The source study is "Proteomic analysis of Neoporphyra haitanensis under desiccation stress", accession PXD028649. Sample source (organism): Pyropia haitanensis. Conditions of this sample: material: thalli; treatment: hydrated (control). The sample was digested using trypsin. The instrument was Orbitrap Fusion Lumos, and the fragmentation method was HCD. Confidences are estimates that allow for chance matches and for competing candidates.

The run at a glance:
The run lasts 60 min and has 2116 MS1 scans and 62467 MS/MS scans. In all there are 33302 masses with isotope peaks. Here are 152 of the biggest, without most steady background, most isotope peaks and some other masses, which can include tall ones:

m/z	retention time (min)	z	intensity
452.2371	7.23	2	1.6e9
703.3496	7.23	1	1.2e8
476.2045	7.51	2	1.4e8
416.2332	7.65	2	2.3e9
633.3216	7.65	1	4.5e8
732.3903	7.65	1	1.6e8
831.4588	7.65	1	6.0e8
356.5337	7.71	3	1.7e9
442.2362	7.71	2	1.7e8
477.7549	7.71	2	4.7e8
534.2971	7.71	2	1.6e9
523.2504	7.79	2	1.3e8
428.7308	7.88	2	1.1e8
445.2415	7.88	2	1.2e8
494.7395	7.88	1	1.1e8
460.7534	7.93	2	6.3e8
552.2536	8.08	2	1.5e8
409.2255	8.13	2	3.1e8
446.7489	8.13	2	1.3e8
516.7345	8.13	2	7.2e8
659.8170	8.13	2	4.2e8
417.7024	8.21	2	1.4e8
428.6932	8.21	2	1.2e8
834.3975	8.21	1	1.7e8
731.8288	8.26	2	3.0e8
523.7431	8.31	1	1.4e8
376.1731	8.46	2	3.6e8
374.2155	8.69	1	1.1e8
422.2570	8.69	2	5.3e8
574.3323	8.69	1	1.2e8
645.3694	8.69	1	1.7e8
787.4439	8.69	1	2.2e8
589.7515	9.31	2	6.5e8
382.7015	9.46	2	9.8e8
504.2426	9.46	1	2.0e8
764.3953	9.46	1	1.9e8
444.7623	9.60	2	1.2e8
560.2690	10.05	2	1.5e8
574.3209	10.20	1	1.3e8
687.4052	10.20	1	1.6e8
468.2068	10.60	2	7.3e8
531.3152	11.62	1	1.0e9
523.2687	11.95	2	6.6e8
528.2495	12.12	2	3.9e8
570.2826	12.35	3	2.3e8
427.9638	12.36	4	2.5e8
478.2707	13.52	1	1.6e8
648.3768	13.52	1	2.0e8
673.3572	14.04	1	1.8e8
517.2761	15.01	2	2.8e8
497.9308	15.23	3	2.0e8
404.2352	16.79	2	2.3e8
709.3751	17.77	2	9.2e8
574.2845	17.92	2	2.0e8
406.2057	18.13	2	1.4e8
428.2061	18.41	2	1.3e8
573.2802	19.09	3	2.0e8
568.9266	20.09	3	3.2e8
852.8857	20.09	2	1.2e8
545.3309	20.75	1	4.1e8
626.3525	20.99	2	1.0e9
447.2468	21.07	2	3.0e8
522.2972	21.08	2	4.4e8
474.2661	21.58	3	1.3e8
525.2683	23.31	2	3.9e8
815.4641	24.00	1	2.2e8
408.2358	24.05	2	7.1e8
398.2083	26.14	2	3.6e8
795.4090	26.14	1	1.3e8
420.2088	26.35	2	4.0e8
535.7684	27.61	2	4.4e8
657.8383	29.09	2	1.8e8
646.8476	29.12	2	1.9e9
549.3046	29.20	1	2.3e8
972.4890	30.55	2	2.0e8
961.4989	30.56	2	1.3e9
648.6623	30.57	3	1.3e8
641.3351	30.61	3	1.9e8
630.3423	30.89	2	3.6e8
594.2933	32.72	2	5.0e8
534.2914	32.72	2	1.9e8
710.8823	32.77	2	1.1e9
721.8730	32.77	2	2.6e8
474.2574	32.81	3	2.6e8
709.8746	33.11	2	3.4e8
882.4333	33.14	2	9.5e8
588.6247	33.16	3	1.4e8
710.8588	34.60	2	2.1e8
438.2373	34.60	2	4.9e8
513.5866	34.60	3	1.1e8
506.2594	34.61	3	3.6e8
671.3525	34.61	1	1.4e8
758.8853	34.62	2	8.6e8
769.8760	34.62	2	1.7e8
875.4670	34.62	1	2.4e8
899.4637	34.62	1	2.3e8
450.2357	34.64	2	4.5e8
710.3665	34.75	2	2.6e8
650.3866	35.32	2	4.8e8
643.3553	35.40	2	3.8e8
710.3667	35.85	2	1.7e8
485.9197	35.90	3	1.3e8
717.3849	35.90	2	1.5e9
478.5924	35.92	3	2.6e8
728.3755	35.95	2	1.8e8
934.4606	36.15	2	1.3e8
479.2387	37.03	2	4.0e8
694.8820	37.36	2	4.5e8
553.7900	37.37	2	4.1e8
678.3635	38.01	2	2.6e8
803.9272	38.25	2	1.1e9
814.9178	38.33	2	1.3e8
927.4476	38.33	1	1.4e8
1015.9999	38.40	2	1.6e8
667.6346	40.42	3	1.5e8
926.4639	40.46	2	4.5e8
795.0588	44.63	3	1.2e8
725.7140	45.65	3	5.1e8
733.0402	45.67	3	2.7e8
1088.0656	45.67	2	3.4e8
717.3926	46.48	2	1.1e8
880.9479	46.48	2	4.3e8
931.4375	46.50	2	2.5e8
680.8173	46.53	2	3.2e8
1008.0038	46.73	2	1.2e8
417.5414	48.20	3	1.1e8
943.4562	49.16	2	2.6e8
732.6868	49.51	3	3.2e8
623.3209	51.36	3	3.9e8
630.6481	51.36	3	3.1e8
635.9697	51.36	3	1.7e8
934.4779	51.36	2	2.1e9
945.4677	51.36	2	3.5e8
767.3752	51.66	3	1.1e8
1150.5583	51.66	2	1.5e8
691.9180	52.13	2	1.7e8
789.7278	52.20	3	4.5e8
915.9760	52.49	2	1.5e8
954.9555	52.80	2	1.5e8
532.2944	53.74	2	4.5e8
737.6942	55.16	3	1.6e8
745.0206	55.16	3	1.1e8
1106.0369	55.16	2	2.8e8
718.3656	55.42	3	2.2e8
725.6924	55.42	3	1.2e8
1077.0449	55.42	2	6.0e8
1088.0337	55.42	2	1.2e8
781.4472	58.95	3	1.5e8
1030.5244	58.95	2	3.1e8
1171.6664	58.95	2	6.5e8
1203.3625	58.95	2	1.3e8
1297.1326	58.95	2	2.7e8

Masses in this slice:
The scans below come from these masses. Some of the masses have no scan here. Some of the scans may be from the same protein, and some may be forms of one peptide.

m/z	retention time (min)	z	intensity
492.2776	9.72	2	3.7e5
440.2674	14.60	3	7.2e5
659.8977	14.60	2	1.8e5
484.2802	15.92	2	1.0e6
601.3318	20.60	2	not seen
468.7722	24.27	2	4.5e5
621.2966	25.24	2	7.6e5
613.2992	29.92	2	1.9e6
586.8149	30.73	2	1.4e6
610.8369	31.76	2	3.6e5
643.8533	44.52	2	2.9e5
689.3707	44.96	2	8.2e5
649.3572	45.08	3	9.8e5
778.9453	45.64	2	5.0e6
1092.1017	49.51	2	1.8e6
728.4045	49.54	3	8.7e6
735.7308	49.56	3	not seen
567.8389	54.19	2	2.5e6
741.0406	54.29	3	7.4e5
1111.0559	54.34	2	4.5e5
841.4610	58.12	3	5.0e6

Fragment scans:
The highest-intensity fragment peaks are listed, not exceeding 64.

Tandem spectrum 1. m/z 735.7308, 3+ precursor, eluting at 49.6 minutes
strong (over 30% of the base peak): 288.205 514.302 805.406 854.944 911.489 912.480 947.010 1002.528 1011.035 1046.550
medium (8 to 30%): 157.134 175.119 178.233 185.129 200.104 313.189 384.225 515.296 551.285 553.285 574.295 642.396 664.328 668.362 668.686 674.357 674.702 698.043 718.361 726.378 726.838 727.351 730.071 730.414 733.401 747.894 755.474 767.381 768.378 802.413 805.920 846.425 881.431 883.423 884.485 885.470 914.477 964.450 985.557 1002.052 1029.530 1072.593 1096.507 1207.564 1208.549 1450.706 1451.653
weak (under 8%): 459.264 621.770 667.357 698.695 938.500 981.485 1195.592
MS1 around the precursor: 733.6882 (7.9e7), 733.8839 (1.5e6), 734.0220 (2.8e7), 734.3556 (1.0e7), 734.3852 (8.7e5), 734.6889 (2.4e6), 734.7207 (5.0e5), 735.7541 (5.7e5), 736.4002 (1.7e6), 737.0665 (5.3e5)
Candidate sequences: {"IAQALVDLEASSTELKPELR + a sodium ion in place of a proton (+21.982 Da) (site open)": 0.90}
Protein: Uncharacterized protein (I4F81_004305, A0ACC3BVF8, Pyropia yezoensis)
Labelled peaks:
- a(2), 157.134
- y(1), 175.119
- b(2), 185.129
- AQ internal, 200.104
- y(2), 288.205
- b(3), 313.189
- b(4), 384.225
- y(4), 514.302
- y(5), 642.396
- y(18)^3+, 674.357
- y(13)^2+, 747.894
- y(6), 755.474
- y(14)^2+, 805.406
- y(15)-17^2+, 846.425
- y(15)^2+, 854.944
- y(16)^2+, 911.489
- y(17)-17^2+, 938.500
- y(17)^2+, 947.010
- y(8), 985.557
- y(18)-17^2+, 1002.528
- y(18)^2+, 1011.035
- b(10)-17, 1029.530
- b(10), 1046.550
- y(9), 1072.593
- b(14), 1450.706

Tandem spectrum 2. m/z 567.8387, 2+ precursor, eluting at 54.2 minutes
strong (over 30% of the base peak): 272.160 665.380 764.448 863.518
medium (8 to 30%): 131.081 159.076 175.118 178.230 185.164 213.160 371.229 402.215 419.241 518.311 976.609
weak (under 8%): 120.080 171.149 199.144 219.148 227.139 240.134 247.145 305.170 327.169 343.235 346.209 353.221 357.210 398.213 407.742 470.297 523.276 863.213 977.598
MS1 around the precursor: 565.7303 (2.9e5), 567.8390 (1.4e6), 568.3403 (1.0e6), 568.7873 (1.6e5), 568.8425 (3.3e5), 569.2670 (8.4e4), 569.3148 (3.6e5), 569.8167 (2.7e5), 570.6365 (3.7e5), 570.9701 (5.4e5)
Candidate sequences: {"SAIVVFVPFR": 0.99}
Protein: Uncharacterized protein (I4F81_004305, A0ACC3BVF8, Pyropia yezoensis)
Labelled peaks:
- immonium F, 120.080
- a(2), 131.081
- b(2), 159.076
- VV-28 internal, 171.149
- y(1), 175.118
- IV-28 internal, 185.164
- VV internal, 199.144
- IV internal, 213.160
- VF-28 internal, 219.148
- VF internal, 247.145
- b(3), 272.160
- a(4), 343.235
- b(4)-18, 353.221
- b(4), 371.229
- y(3)-17, 402.215
- y(3), 419.241
- b(5), 470.297
- y(4), 518.311
- y(5), 665.380
- y(6), 764.448
- y(7), 863.518
- y(8), 976.609

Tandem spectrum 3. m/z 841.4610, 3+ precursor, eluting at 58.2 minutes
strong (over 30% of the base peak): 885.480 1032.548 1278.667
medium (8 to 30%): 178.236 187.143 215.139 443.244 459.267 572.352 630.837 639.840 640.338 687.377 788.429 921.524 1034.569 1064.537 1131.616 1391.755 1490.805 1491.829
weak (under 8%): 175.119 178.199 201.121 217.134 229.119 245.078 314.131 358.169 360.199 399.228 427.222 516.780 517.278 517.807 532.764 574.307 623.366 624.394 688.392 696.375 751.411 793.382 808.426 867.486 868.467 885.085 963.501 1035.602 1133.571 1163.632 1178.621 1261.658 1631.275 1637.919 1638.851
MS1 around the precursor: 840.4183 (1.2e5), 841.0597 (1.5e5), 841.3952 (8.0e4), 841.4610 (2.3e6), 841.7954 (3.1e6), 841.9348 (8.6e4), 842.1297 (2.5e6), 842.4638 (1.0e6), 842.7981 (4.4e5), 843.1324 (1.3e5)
Candidate sequences: {"TLTAVHQGLLEDLVFPTDIVGQR": 0.99}
Protein: Uncharacterized protein (I4F81_004305, A0ACC3BVF8, Pyropia yezoensis)
Labelled peaks:
- y(1), 175.119
- a(2), 187.143
- b(2), 215.139
- DL internal, 229.119
- ED internal, 245.078
- y(3), 360.199
- PTDI internal, 427.222
- y(8)^2+, 443.244
- y(4), 459.267
- y(9)^2+, 516.780
- y(9)^2+ iso1, 517.278
- b(10)^2+, 517.807
- y(5), 572.352
- b(12)-18^2+, 630.837
- b(12)^2+, 639.840
- b(12)^2+ iso1, 640.338
- y(6), 687.377
- b(13)^2+, 696.375
- b(7), 751.411
- y(7), 788.429
- b(8), 808.426
- y(8), 885.480
- b(9), 921.524
- y(9), 1032.548
- y(10), 1131.616
- b(11), 1163.632
- b(12)-17, 1261.658
- b(12), 1278.667
- b(13), 1391.755
- b(14), 1490.805

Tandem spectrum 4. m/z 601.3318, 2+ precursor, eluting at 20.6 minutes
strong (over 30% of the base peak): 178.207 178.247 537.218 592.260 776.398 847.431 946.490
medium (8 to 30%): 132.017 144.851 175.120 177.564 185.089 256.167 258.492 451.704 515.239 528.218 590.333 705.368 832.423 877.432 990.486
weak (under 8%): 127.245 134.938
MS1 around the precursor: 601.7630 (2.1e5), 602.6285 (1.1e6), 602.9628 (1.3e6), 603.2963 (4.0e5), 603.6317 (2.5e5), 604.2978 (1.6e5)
Candidate sequences: {"AALVAADAASVSR": 0.90}
Protein: Uncharacterized protein (I4F81_001818, A0ACC3BNZ3, Pyropia yezoensis)
Labelled peaks:
- y(1), 175.120
- b(3), 256.167
- y(6), 590.333
- y(7), 705.368
- y(8), 776.398
- y(9), 847.431
- y(10), 946.490

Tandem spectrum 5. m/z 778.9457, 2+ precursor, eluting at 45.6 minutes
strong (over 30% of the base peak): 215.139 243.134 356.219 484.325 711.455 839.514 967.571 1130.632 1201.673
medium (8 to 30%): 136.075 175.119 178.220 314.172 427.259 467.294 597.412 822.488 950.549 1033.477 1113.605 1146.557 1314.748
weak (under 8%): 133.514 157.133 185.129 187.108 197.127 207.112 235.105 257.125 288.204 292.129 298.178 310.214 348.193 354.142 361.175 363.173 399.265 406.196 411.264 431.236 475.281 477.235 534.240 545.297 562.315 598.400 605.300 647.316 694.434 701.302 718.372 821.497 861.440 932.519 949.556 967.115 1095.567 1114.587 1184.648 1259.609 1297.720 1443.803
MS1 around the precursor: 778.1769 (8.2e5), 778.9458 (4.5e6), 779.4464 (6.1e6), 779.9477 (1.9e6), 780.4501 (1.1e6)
Candidate sequences: {"LEIAYQQNLPVIR": 0.99}
Protein: Uncharacterized protein (I4F81_005496, A0ACC3BYI8, Pyropia yezoensis)
Labelled peaks:
- immonium Y, 136.075
- IA-28 internal, 157.133
- y(1), 175.119
- IA internal, 185.129
- a(2), 215.139
- b(2), 243.134
- QQ internal, 257.125
- y(2), 288.204
- YQ internal, 292.129
- LPV internal, 310.214
- EIA internal, 314.172
- IAY internal, 348.193
- b(3), 356.219
- b(4), 427.259
- y(4)-17, 467.294
- EIAY internal, 477.235
- y(4), 484.325
- y(5), 597.412
- y(6)-17, 694.434
- y(6), 711.455
- b(6), 718.372
- y(7)-17, 822.488
- y(7), 839.514
- y(8)-17, 950.549
- y(8), 967.571
- y(9)-17, 1113.605
- y(9), 1130.632
- y(10)-17, 1184.648
- y(10), 1201.673
- y(11)-17, 1297.720
- y(11), 1314.748
- y(12), 1443.803

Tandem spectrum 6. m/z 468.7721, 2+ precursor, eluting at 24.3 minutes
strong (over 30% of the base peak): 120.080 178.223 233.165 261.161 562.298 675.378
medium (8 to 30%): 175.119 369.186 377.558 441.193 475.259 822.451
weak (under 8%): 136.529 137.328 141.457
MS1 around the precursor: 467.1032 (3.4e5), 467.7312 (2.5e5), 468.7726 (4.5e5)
Candidate sequences: {"IFLSGAATR at M+1": 0.99}
Protein: Uncharacterized protein (I4F81_000155, A0ACC3BJ40, Pyropia yezoensis)
Labelled peaks:
- immonium F, 120.080
- y(1), 175.119
- a(2), 233.165
- b(2), 261.161
- y(5), 475.259
- y(6), 562.298
- y(7), 675.378
- y(8), 822.451

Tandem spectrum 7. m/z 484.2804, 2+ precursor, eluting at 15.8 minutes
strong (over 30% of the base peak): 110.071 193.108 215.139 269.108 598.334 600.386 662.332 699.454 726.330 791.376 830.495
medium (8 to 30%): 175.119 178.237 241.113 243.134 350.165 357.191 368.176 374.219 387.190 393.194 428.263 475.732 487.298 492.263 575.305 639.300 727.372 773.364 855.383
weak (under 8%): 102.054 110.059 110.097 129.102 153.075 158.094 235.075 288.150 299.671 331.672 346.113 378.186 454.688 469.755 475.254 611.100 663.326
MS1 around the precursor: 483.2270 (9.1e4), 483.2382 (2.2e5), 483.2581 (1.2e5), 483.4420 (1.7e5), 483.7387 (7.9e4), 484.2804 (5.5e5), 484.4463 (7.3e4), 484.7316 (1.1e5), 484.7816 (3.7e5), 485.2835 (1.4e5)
Candidate sequences: {"HMVILAQR": 0.99}
Protein: Uncharacterized protein (I4F81_004305, A0ACC3BVF8, Pyropia yezoensis)
Labelled peaks:
- immonium H, 110.071
- y(1)-17, 158.094
- y(1), 175.119
- a(2), 241.113
- b(2), 269.108
- b(3)-18, 350.165
- y(3)-17, 357.191
- b(3), 368.176
- y(3), 374.219
- y(4), 487.298
- y(5), 600.386
- y(6), 699.454
- y(7), 830.495

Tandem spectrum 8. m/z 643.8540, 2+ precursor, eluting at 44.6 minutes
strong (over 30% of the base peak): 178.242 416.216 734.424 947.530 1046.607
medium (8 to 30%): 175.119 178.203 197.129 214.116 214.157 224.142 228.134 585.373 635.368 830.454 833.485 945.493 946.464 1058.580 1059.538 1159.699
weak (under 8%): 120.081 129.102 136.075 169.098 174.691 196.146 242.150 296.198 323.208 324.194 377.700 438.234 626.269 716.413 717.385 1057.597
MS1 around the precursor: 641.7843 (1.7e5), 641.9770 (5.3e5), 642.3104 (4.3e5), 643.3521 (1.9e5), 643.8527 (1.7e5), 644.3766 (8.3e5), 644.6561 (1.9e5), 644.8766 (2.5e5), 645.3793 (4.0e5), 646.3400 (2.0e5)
Candidate sequences: {"LNLDNMPLVTR at M+1": 0.99}
Protein: Uncharacterized protein (I4F81_000170, A0ACC3BJ50, Pyropia yezoensis)
Labelled peaks:
- y(1), 175.119
- b(2), 228.134
- b(3)-18, 323.208
- b(3)-17, 324.194
- b(4)-18, 438.234
- y(5), 585.373
- y(6), 716.413
- y(7), 830.454
- y(8), 945.493
- y(9), 1058.580

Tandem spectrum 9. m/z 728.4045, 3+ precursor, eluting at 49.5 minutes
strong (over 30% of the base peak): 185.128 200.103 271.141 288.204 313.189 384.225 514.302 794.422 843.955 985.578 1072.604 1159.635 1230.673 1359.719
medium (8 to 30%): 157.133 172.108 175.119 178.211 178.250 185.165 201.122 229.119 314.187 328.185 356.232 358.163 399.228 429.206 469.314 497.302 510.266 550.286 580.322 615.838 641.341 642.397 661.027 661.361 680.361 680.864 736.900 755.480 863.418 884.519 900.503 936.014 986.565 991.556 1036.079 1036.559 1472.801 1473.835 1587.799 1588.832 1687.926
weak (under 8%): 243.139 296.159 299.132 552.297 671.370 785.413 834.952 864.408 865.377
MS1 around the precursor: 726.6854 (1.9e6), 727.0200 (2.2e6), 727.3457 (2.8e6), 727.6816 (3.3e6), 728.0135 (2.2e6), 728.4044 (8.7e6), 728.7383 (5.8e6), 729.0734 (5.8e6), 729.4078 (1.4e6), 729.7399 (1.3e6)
Relative to scan 1, the neutral mass is about 21.98 Da lighter. Shared peaks include that scan's b(4), y(1), y(2), y(4), y(5), y(6), y(8) and y(9). Shifted by that mass, divided by the ion's charge: that scan's y(13)^2+ to 736.900, y(14)^2+ to 794.422, y(15)^2+ to 843.955, y(16)^2+ to 900.503, y(17)^2+ to 936.014.
Candidate sequences: {"IAQALVDLEASSTELKPELR": 0.99}
Protein: Uncharacterized protein (I4F81_004305, A0ACC3BVF8, Pyropia yezoensis)
Labelled peaks:
- a(2), 157.133
- AQ-28 internal, 172.108
- y(1), 175.119
- b(2), 185.128
- AQ internal, 200.103
- DL-28 internal, 201.122
- DL internal, 229.119
- AQA internal, 271.141
- y(2), 288.204
- b(3)-17, 296.159
- b(3), 313.189
- LVD internal, 328.185
- a(4), 356.232
- DLE internal, 358.163
- b(4), 384.225
- ALVD internal, 399.228
- a(5), 469.314
- b(5), 497.302
- y(4), 514.302
- y(10)^2+, 580.322
- y(11)^2+, 615.838
- y(5), 642.397
- y(12)^2+, 680.361
- y(12)^2+ iso1, 680.864
- y(13)^2+, 736.900
- y(6), 755.480
- y(14)-18^2+, 785.413
- y(14)^2+, 794.422
- y(15)-18^2+, 834.952
- y(15)^2+, 843.955
- y(7), 884.519
- y(16)^2+, 900.503
- y(17)^2+, 936.014
- y(8), 985.578
- y(9), 1072.604
- y(10), 1159.635
- y(11), 1230.673
- y(12), 1359.719
- y(13), 1472.801

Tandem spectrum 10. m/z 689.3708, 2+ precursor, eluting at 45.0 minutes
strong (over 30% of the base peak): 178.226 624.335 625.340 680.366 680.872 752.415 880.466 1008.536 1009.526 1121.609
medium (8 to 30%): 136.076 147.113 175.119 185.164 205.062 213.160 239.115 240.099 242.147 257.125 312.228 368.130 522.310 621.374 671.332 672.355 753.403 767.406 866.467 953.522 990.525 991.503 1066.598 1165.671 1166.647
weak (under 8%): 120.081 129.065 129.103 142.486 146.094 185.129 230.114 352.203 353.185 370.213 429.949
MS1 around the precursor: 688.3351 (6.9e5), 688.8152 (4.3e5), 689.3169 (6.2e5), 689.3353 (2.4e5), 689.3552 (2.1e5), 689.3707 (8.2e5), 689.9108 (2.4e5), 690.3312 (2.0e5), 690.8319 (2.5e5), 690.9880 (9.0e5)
Candidate sequences: {"QQIQQMVSFIR": 0.99}
Protein: Uncharacterized protein (I4F81_005496, A0ACC3BYI8, Pyropia yezoensis)
Labelled peaks:
- immonium F, 120.081
- y(1), 175.119
- b(2)-18, 239.115
- b(2)-17, 240.099
- b(2), 257.125
- b(3)-18, 352.203
- b(3)-17, 353.185
- b(3), 370.213
- y(4), 522.310
- y(5), 621.374
- y(10)^2+, 625.340
- p-18^2+, 680.366
- p-18^2+ iso1, 680.872
- y(6), 752.415
- y(7), 880.466
- y(8)-18, 990.525
- y(8)-17, 991.503
- y(8), 1008.536
- y(9), 1121.609

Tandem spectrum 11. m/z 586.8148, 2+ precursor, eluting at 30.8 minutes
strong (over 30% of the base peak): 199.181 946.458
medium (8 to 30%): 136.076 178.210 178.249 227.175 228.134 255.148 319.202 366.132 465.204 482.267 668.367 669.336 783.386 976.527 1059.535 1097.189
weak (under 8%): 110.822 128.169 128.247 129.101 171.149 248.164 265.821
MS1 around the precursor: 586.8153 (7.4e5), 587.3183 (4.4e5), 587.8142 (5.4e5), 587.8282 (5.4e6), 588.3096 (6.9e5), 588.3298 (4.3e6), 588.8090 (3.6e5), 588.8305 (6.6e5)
Candidate sequences: {"LLYDSVYATK": 0.99}
Protein: Uncharacterized protein (I4F81_000155, A0ACC3BJ40, Pyropia yezoensis)
Labelled peaks:
- immonium Y, 136.076
- a(2), 199.181
- b(2), 227.175
- y(2), 248.164
- y(3), 319.202
- YDS internal, 366.132
- YDSV internal, 465.204
- y(4), 482.267
- y(6), 668.367
- y(7), 783.386
- y(8), 946.458
- y(9), 1059.535

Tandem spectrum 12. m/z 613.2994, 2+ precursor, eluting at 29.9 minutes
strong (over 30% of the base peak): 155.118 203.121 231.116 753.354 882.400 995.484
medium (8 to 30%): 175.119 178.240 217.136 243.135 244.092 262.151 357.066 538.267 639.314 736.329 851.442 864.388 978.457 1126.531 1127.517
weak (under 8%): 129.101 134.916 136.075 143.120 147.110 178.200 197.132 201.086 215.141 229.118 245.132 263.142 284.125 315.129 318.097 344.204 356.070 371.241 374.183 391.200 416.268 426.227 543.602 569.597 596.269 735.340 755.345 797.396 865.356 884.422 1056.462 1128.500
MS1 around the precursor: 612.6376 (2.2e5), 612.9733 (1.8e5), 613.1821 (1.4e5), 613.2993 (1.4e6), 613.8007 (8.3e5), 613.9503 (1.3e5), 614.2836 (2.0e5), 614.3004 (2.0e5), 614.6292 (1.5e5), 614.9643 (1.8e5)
Candidate sequences: {"VMLENTFESR": 0.99}
Protein: Uncharacterized protein (I4F81_005496, A0ACC3BYI8, Pyropia yezoensis)
Labelled peaks:
- y(1), 175.119
- a(2), 203.121
- LE-28 internal, 215.141
- ML-28 internal, 217.136
- b(2), 231.116
- LE internal, 243.135
- ML internal, 245.132
- y(2), 262.151
- b(3), 344.204
- y(3), 391.200
- y(4), 538.267
- y(5), 639.314
- y(6)-18, 735.340
- y(6)-17, 736.329
- y(6), 753.354
- y(7)-18, 864.388
- y(7)-17, 865.356
- y(7), 882.400
- y(8)-17, 978.457
- y(8), 995.484
- y(9), 1126.531

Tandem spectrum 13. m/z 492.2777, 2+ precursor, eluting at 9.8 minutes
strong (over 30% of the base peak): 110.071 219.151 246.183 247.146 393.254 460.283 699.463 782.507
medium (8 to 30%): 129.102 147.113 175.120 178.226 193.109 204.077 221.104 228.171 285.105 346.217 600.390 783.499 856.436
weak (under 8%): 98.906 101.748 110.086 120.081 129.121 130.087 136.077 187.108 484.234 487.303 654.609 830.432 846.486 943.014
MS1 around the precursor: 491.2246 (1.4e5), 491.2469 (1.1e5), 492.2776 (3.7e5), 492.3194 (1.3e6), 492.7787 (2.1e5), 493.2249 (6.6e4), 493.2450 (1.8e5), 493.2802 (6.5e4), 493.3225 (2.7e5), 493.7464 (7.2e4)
Relative to scan 7, this peptide measures about 15.99 Da heavier. Shared peaks include scan 7's y(1), y(4), y(5) and y(6). Moved by the same mass: that scan's b(2) to 285.105, y(7) to 846.486.
Candidate sequences: {"HM(ox)VILAQR": 0.99}
Protein: Uncharacterized protein (I4F81_004305, A0ACC3BVF8, Pyropia yezoensis)
Labelled peaks:
- immonium H, 110.071
- y(1), 175.120
- b(2)-64, 221.104
- b(2), 285.105
- p-64^2+, 460.283
- y(4), 487.303
- y(5), 600.390
- y(6), 699.463
- y(7), 846.486

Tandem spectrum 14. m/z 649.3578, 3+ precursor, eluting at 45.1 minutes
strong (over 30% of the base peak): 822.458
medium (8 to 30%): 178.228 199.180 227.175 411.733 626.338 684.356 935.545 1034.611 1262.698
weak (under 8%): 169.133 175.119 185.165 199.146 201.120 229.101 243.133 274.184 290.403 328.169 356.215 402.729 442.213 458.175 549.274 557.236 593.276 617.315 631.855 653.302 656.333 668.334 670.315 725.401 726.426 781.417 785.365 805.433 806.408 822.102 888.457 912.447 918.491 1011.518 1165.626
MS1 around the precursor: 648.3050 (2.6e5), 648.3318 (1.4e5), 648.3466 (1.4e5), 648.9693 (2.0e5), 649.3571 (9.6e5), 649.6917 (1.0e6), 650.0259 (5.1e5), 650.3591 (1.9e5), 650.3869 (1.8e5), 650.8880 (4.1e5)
Candidate sequences: {"LLEVDNPMVIPVNTHVR": 0.99}
Protein: Cytochrome c oxidase subunit 2 (cox2, I0B716, Pyropia yezoensis)
Labelled peaks:
- y(1), 175.119
- a(2), 199.180
- b(2), 227.175
- PM internal, 229.101
- LE internal, 243.133
- y(2), 274.184
- PMV internal, 328.169
- b(3), 356.215
- y(7)-18^2+, 402.729
- y(7)^2+, 411.733
- NPMV internal, 442.213
- PVNTH internal, 549.274
- y(5), 626.338
- y(11)^2+, 631.855
- b(6), 684.356
- y(6), 725.401
- b(7), 781.417
- y(7)-17, 805.433
- y(7), 822.458
- b(8), 912.447
- y(8), 935.545
- b(9), 1011.518
- y(9), 1034.611
- y(11), 1262.698

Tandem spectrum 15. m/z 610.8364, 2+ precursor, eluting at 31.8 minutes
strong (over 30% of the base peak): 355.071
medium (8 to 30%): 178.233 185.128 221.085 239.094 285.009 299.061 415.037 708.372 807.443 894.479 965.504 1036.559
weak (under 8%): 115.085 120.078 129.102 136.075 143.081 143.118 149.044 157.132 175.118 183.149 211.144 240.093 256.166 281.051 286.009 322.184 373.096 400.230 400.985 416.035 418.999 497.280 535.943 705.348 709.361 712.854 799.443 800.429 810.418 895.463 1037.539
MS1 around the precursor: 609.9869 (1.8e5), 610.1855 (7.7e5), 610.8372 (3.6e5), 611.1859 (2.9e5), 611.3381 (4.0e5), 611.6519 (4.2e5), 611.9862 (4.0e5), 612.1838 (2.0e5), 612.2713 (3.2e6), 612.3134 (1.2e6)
Candidate sequences: {"LAAASVGTVEFR": 0.99}
Protein: Uncharacterized protein (I4F81_000155, A0ACC3BJ40, Pyropia yezoensis)
Labelled peaks:
- immonium F, 120.078
- a(2), 157.132
- y(1), 175.118
- b(2), 185.128
- b(3), 256.166
- y(2), 322.184
- y(6), 708.372
- y(7), 807.443
- y(8), 894.479
- y(9), 965.504
- y(10), 1036.559

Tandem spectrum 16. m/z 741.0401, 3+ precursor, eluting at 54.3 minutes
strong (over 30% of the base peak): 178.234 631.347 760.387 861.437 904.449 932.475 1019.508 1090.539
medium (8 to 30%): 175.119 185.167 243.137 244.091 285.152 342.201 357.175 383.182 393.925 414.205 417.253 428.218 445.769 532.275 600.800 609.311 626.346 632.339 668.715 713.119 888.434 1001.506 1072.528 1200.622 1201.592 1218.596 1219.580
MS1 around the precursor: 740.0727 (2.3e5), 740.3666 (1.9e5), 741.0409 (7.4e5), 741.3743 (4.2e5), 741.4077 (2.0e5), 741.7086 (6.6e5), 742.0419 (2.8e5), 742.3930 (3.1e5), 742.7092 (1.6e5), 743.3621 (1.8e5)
Candidate sequences: {"VANELVDYVQASATEVDLER": 0.99}
Protein: Uncharacterized protein (I4F81_000155, A0ACC3BJ40, Pyropia yezoensis)
Labelled peaks:
- y(1), 175.119
- EL internal, 243.137
- b(3), 285.152
- ELV internal, 342.201
- b(4), 414.205
- y(3), 417.253
- ANEL internal, 428.218
- y(4), 532.275
- y(11)-18^2+, 600.800
- b(6), 626.346
- y(5), 631.347
- y(6), 760.387
- y(7), 861.437
- b(8), 904.449
- y(8), 932.475
- y(9)-18, 1001.506
- y(9), 1019.508
- y(10)-18, 1072.528
- y(10), 1090.539
- y(11)-17, 1201.592
- y(11), 1218.596

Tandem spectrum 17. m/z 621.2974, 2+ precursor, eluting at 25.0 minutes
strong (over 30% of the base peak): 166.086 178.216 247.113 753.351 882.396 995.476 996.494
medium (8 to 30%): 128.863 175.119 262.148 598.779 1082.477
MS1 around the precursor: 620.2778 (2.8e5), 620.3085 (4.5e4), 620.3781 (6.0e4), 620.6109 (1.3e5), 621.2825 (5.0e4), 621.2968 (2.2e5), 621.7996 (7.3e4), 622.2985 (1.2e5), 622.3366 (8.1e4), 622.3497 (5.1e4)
Compared with scan 12, the neutral mass is about 16.00 Da heavier. The peaks in common include scan 12's y(1), y(2), y(6), y(7) and y(8). Moved by the same mass: scan 12's b(2) to 247.113.
Candidate sequences: {"VM(ox)LENTFESR": 0.99}
Protein: Uncharacterized protein (I4F81_005496, A0ACC3BYI8, Pyropia yezoensis)
Labelled peaks:
- y(1), 175.119
- b(2), 247.113
- y(2), 262.148
- y(6), 753.351
- y(7), 882.396
- y(8), 995.476

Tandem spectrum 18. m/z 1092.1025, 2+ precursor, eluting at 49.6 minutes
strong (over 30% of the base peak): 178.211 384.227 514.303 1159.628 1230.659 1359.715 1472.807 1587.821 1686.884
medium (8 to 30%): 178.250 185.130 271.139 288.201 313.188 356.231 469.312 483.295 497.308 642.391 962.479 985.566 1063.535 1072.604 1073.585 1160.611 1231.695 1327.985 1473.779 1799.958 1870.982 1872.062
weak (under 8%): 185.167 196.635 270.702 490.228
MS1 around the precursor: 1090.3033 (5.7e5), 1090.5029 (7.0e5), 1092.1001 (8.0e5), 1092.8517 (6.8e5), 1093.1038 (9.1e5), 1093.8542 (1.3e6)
The same neutral mass as scan 9, at another charge and at about the same time. The peaks in common include scan 9's y(4), y(5), y(8), y(9), y(10), y(11), y(12) and y(13).
Candidate sequences: {"IAQALVDLEASSTELKPELR": 0.99}
Protein: Uncharacterized protein (I4F81_004305, A0ACC3BVF8, Pyropia yezoensis)
Labelled peaks:
- b(2), 185.130
- AQA internal, 271.139
- y(2), 288.201
- b(3), 313.188
- a(4), 356.231
- b(4), 384.227
- a(5), 469.312
- b(5), 497.308
- y(4), 514.303
- y(5), 642.391
- y(8), 985.566
- y(9), 1072.604
- y(10), 1159.628
- y(11), 1230.659
- y(12), 1359.715
- y(13), 1472.807
- y(14), 1587.821
- y(15), 1686.884
- y(16), 1799.958
- y(17), 1870.982

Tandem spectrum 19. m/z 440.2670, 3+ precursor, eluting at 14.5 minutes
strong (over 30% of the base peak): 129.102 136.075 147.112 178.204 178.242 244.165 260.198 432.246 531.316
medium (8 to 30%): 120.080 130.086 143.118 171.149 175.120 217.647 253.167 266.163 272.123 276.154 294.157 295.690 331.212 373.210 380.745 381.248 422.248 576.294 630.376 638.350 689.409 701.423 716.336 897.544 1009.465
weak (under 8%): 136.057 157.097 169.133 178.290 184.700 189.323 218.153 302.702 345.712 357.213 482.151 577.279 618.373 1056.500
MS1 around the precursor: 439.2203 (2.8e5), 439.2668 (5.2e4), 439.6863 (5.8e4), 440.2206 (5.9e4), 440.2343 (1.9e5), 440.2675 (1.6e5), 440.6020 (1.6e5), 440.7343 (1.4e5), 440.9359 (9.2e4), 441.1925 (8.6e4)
Candidate sequences: {"GVHKPVAVVGDLK": 0.99}
Protein: Uncharacterized protein (I4F81_005499, A0ACC3BZB2, Pyropia yezoensis)
Labelled peaks:
- a(2), 129.102
- y(1)-17, 130.086
- y(1), 147.112
- b(2), 157.097
- y(2), 260.198
- y(5)^2+, 266.163
- VGD internal, 272.123
- b(3), 294.157
- y(3)-18, 357.213
- b(4), 422.248
- y(4), 432.246
- y(5), 531.316
- b(6), 618.373
- y(6), 630.376
- b(7), 689.409
- y(7), 701.423
- y(9), 897.544

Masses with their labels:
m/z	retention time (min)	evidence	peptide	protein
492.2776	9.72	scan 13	HM(ox)VILAQR	Uncharacterized protein (A0ACC3BVF8)
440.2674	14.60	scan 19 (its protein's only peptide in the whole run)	GVHKPVAVVGDLK	Uncharacterized protein (A0ACC3BZB2) (rests on one peptide)
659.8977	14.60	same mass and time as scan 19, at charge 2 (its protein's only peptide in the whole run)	GVHKPVAVVGDLK	Uncharacterized protein (A0ACC3BZB2) (rests on one peptide)
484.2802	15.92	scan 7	HMVILAQR	Uncharacterized protein (A0ACC3BVF8)
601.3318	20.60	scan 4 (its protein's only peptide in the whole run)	AALVAADAASVSR	Uncharacterized protein (A0ACC3BNZ3) (rests on one peptide)
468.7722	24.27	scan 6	IFLSGAATR at M+1	Uncharacterized protein (A0ACC3BJ40)
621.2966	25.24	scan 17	VM(ox)LENTFESR	Uncharacterized protein (A0ACC3BYI8)
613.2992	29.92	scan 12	VMLENTFESR	Uncharacterized protein (A0ACC3BYI8)
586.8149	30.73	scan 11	LLYDSVYATK	Uncharacterized protein (A0ACC3BJ40)
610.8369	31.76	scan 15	LAAASVGTVEFR	Uncharacterized protein (A0ACC3BJ40)
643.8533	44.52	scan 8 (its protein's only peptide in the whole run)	LNLDNMPLVTR at M+1	Uncharacterized protein (A0ACC3BJ50) (rests on one peptide)
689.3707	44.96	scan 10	QQIQQMVSFIR	Uncharacterized protein (A0ACC3BYI8)
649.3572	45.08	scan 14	LLEVDNPMVIPVNTHVR	cox2
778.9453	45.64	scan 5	LEIAYQQNLPVIR	Uncharacterized protein (A0ACC3BYI8)
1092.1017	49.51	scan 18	IAQALVDLEASSTELKPELR	Uncharacterized protein (A0ACC3BVF8)
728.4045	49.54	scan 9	IAQALVDLEASSTELKPELR	Uncharacterized protein (A0ACC3BVF8)
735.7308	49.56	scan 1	IAQALVDLEASSTELKPELR and a sodium ion in place of a proton (+21.982 Da), position not fixed by the fragments	Uncharacterized protein (A0ACC3BVF8)
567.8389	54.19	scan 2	SAIVVFVPFR	Uncharacterized protein (A0ACC3BVF8)
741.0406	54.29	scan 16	VANELVDYVQASATEVDLER	Uncharacterized protein (A0ACC3BJ40)
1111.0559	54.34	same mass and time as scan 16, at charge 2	VANELVDYVQASATEVDLER	Uncharacterized protein (A0ACC3BJ40)
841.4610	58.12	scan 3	TLTAVHQGLLEDLVFPTDIVGQR	Uncharacterized protein (A0ACC3BVF8)

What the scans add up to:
- Scans 1, 2, 3, 7, 9, 13 and 18: 4 peptides of Uncharacterized protein (I4F81_004305, A0ACC3BVF8, Pyropia yezoensis). These scans cover residues 23-42, 59-68, 92-99 and 121-143 of its 227 residues.
- Scans 5, 10, 12 and 17: 3 peptides of Uncharacterized protein (I4F81_005496, A0ACC3BYI8, Pyropia yezoensis). These scans cover residues 8-18 and 190-212 of its 226 residues.
- Scans 6, 11, 15 and 16: 4 peptides of Uncharacterized protein (I4F81_000155, A0ACC3BJ40, Pyropia yezoensis). These scans cover residues 194-205, 213-232 and 556-574 of its 601 residues.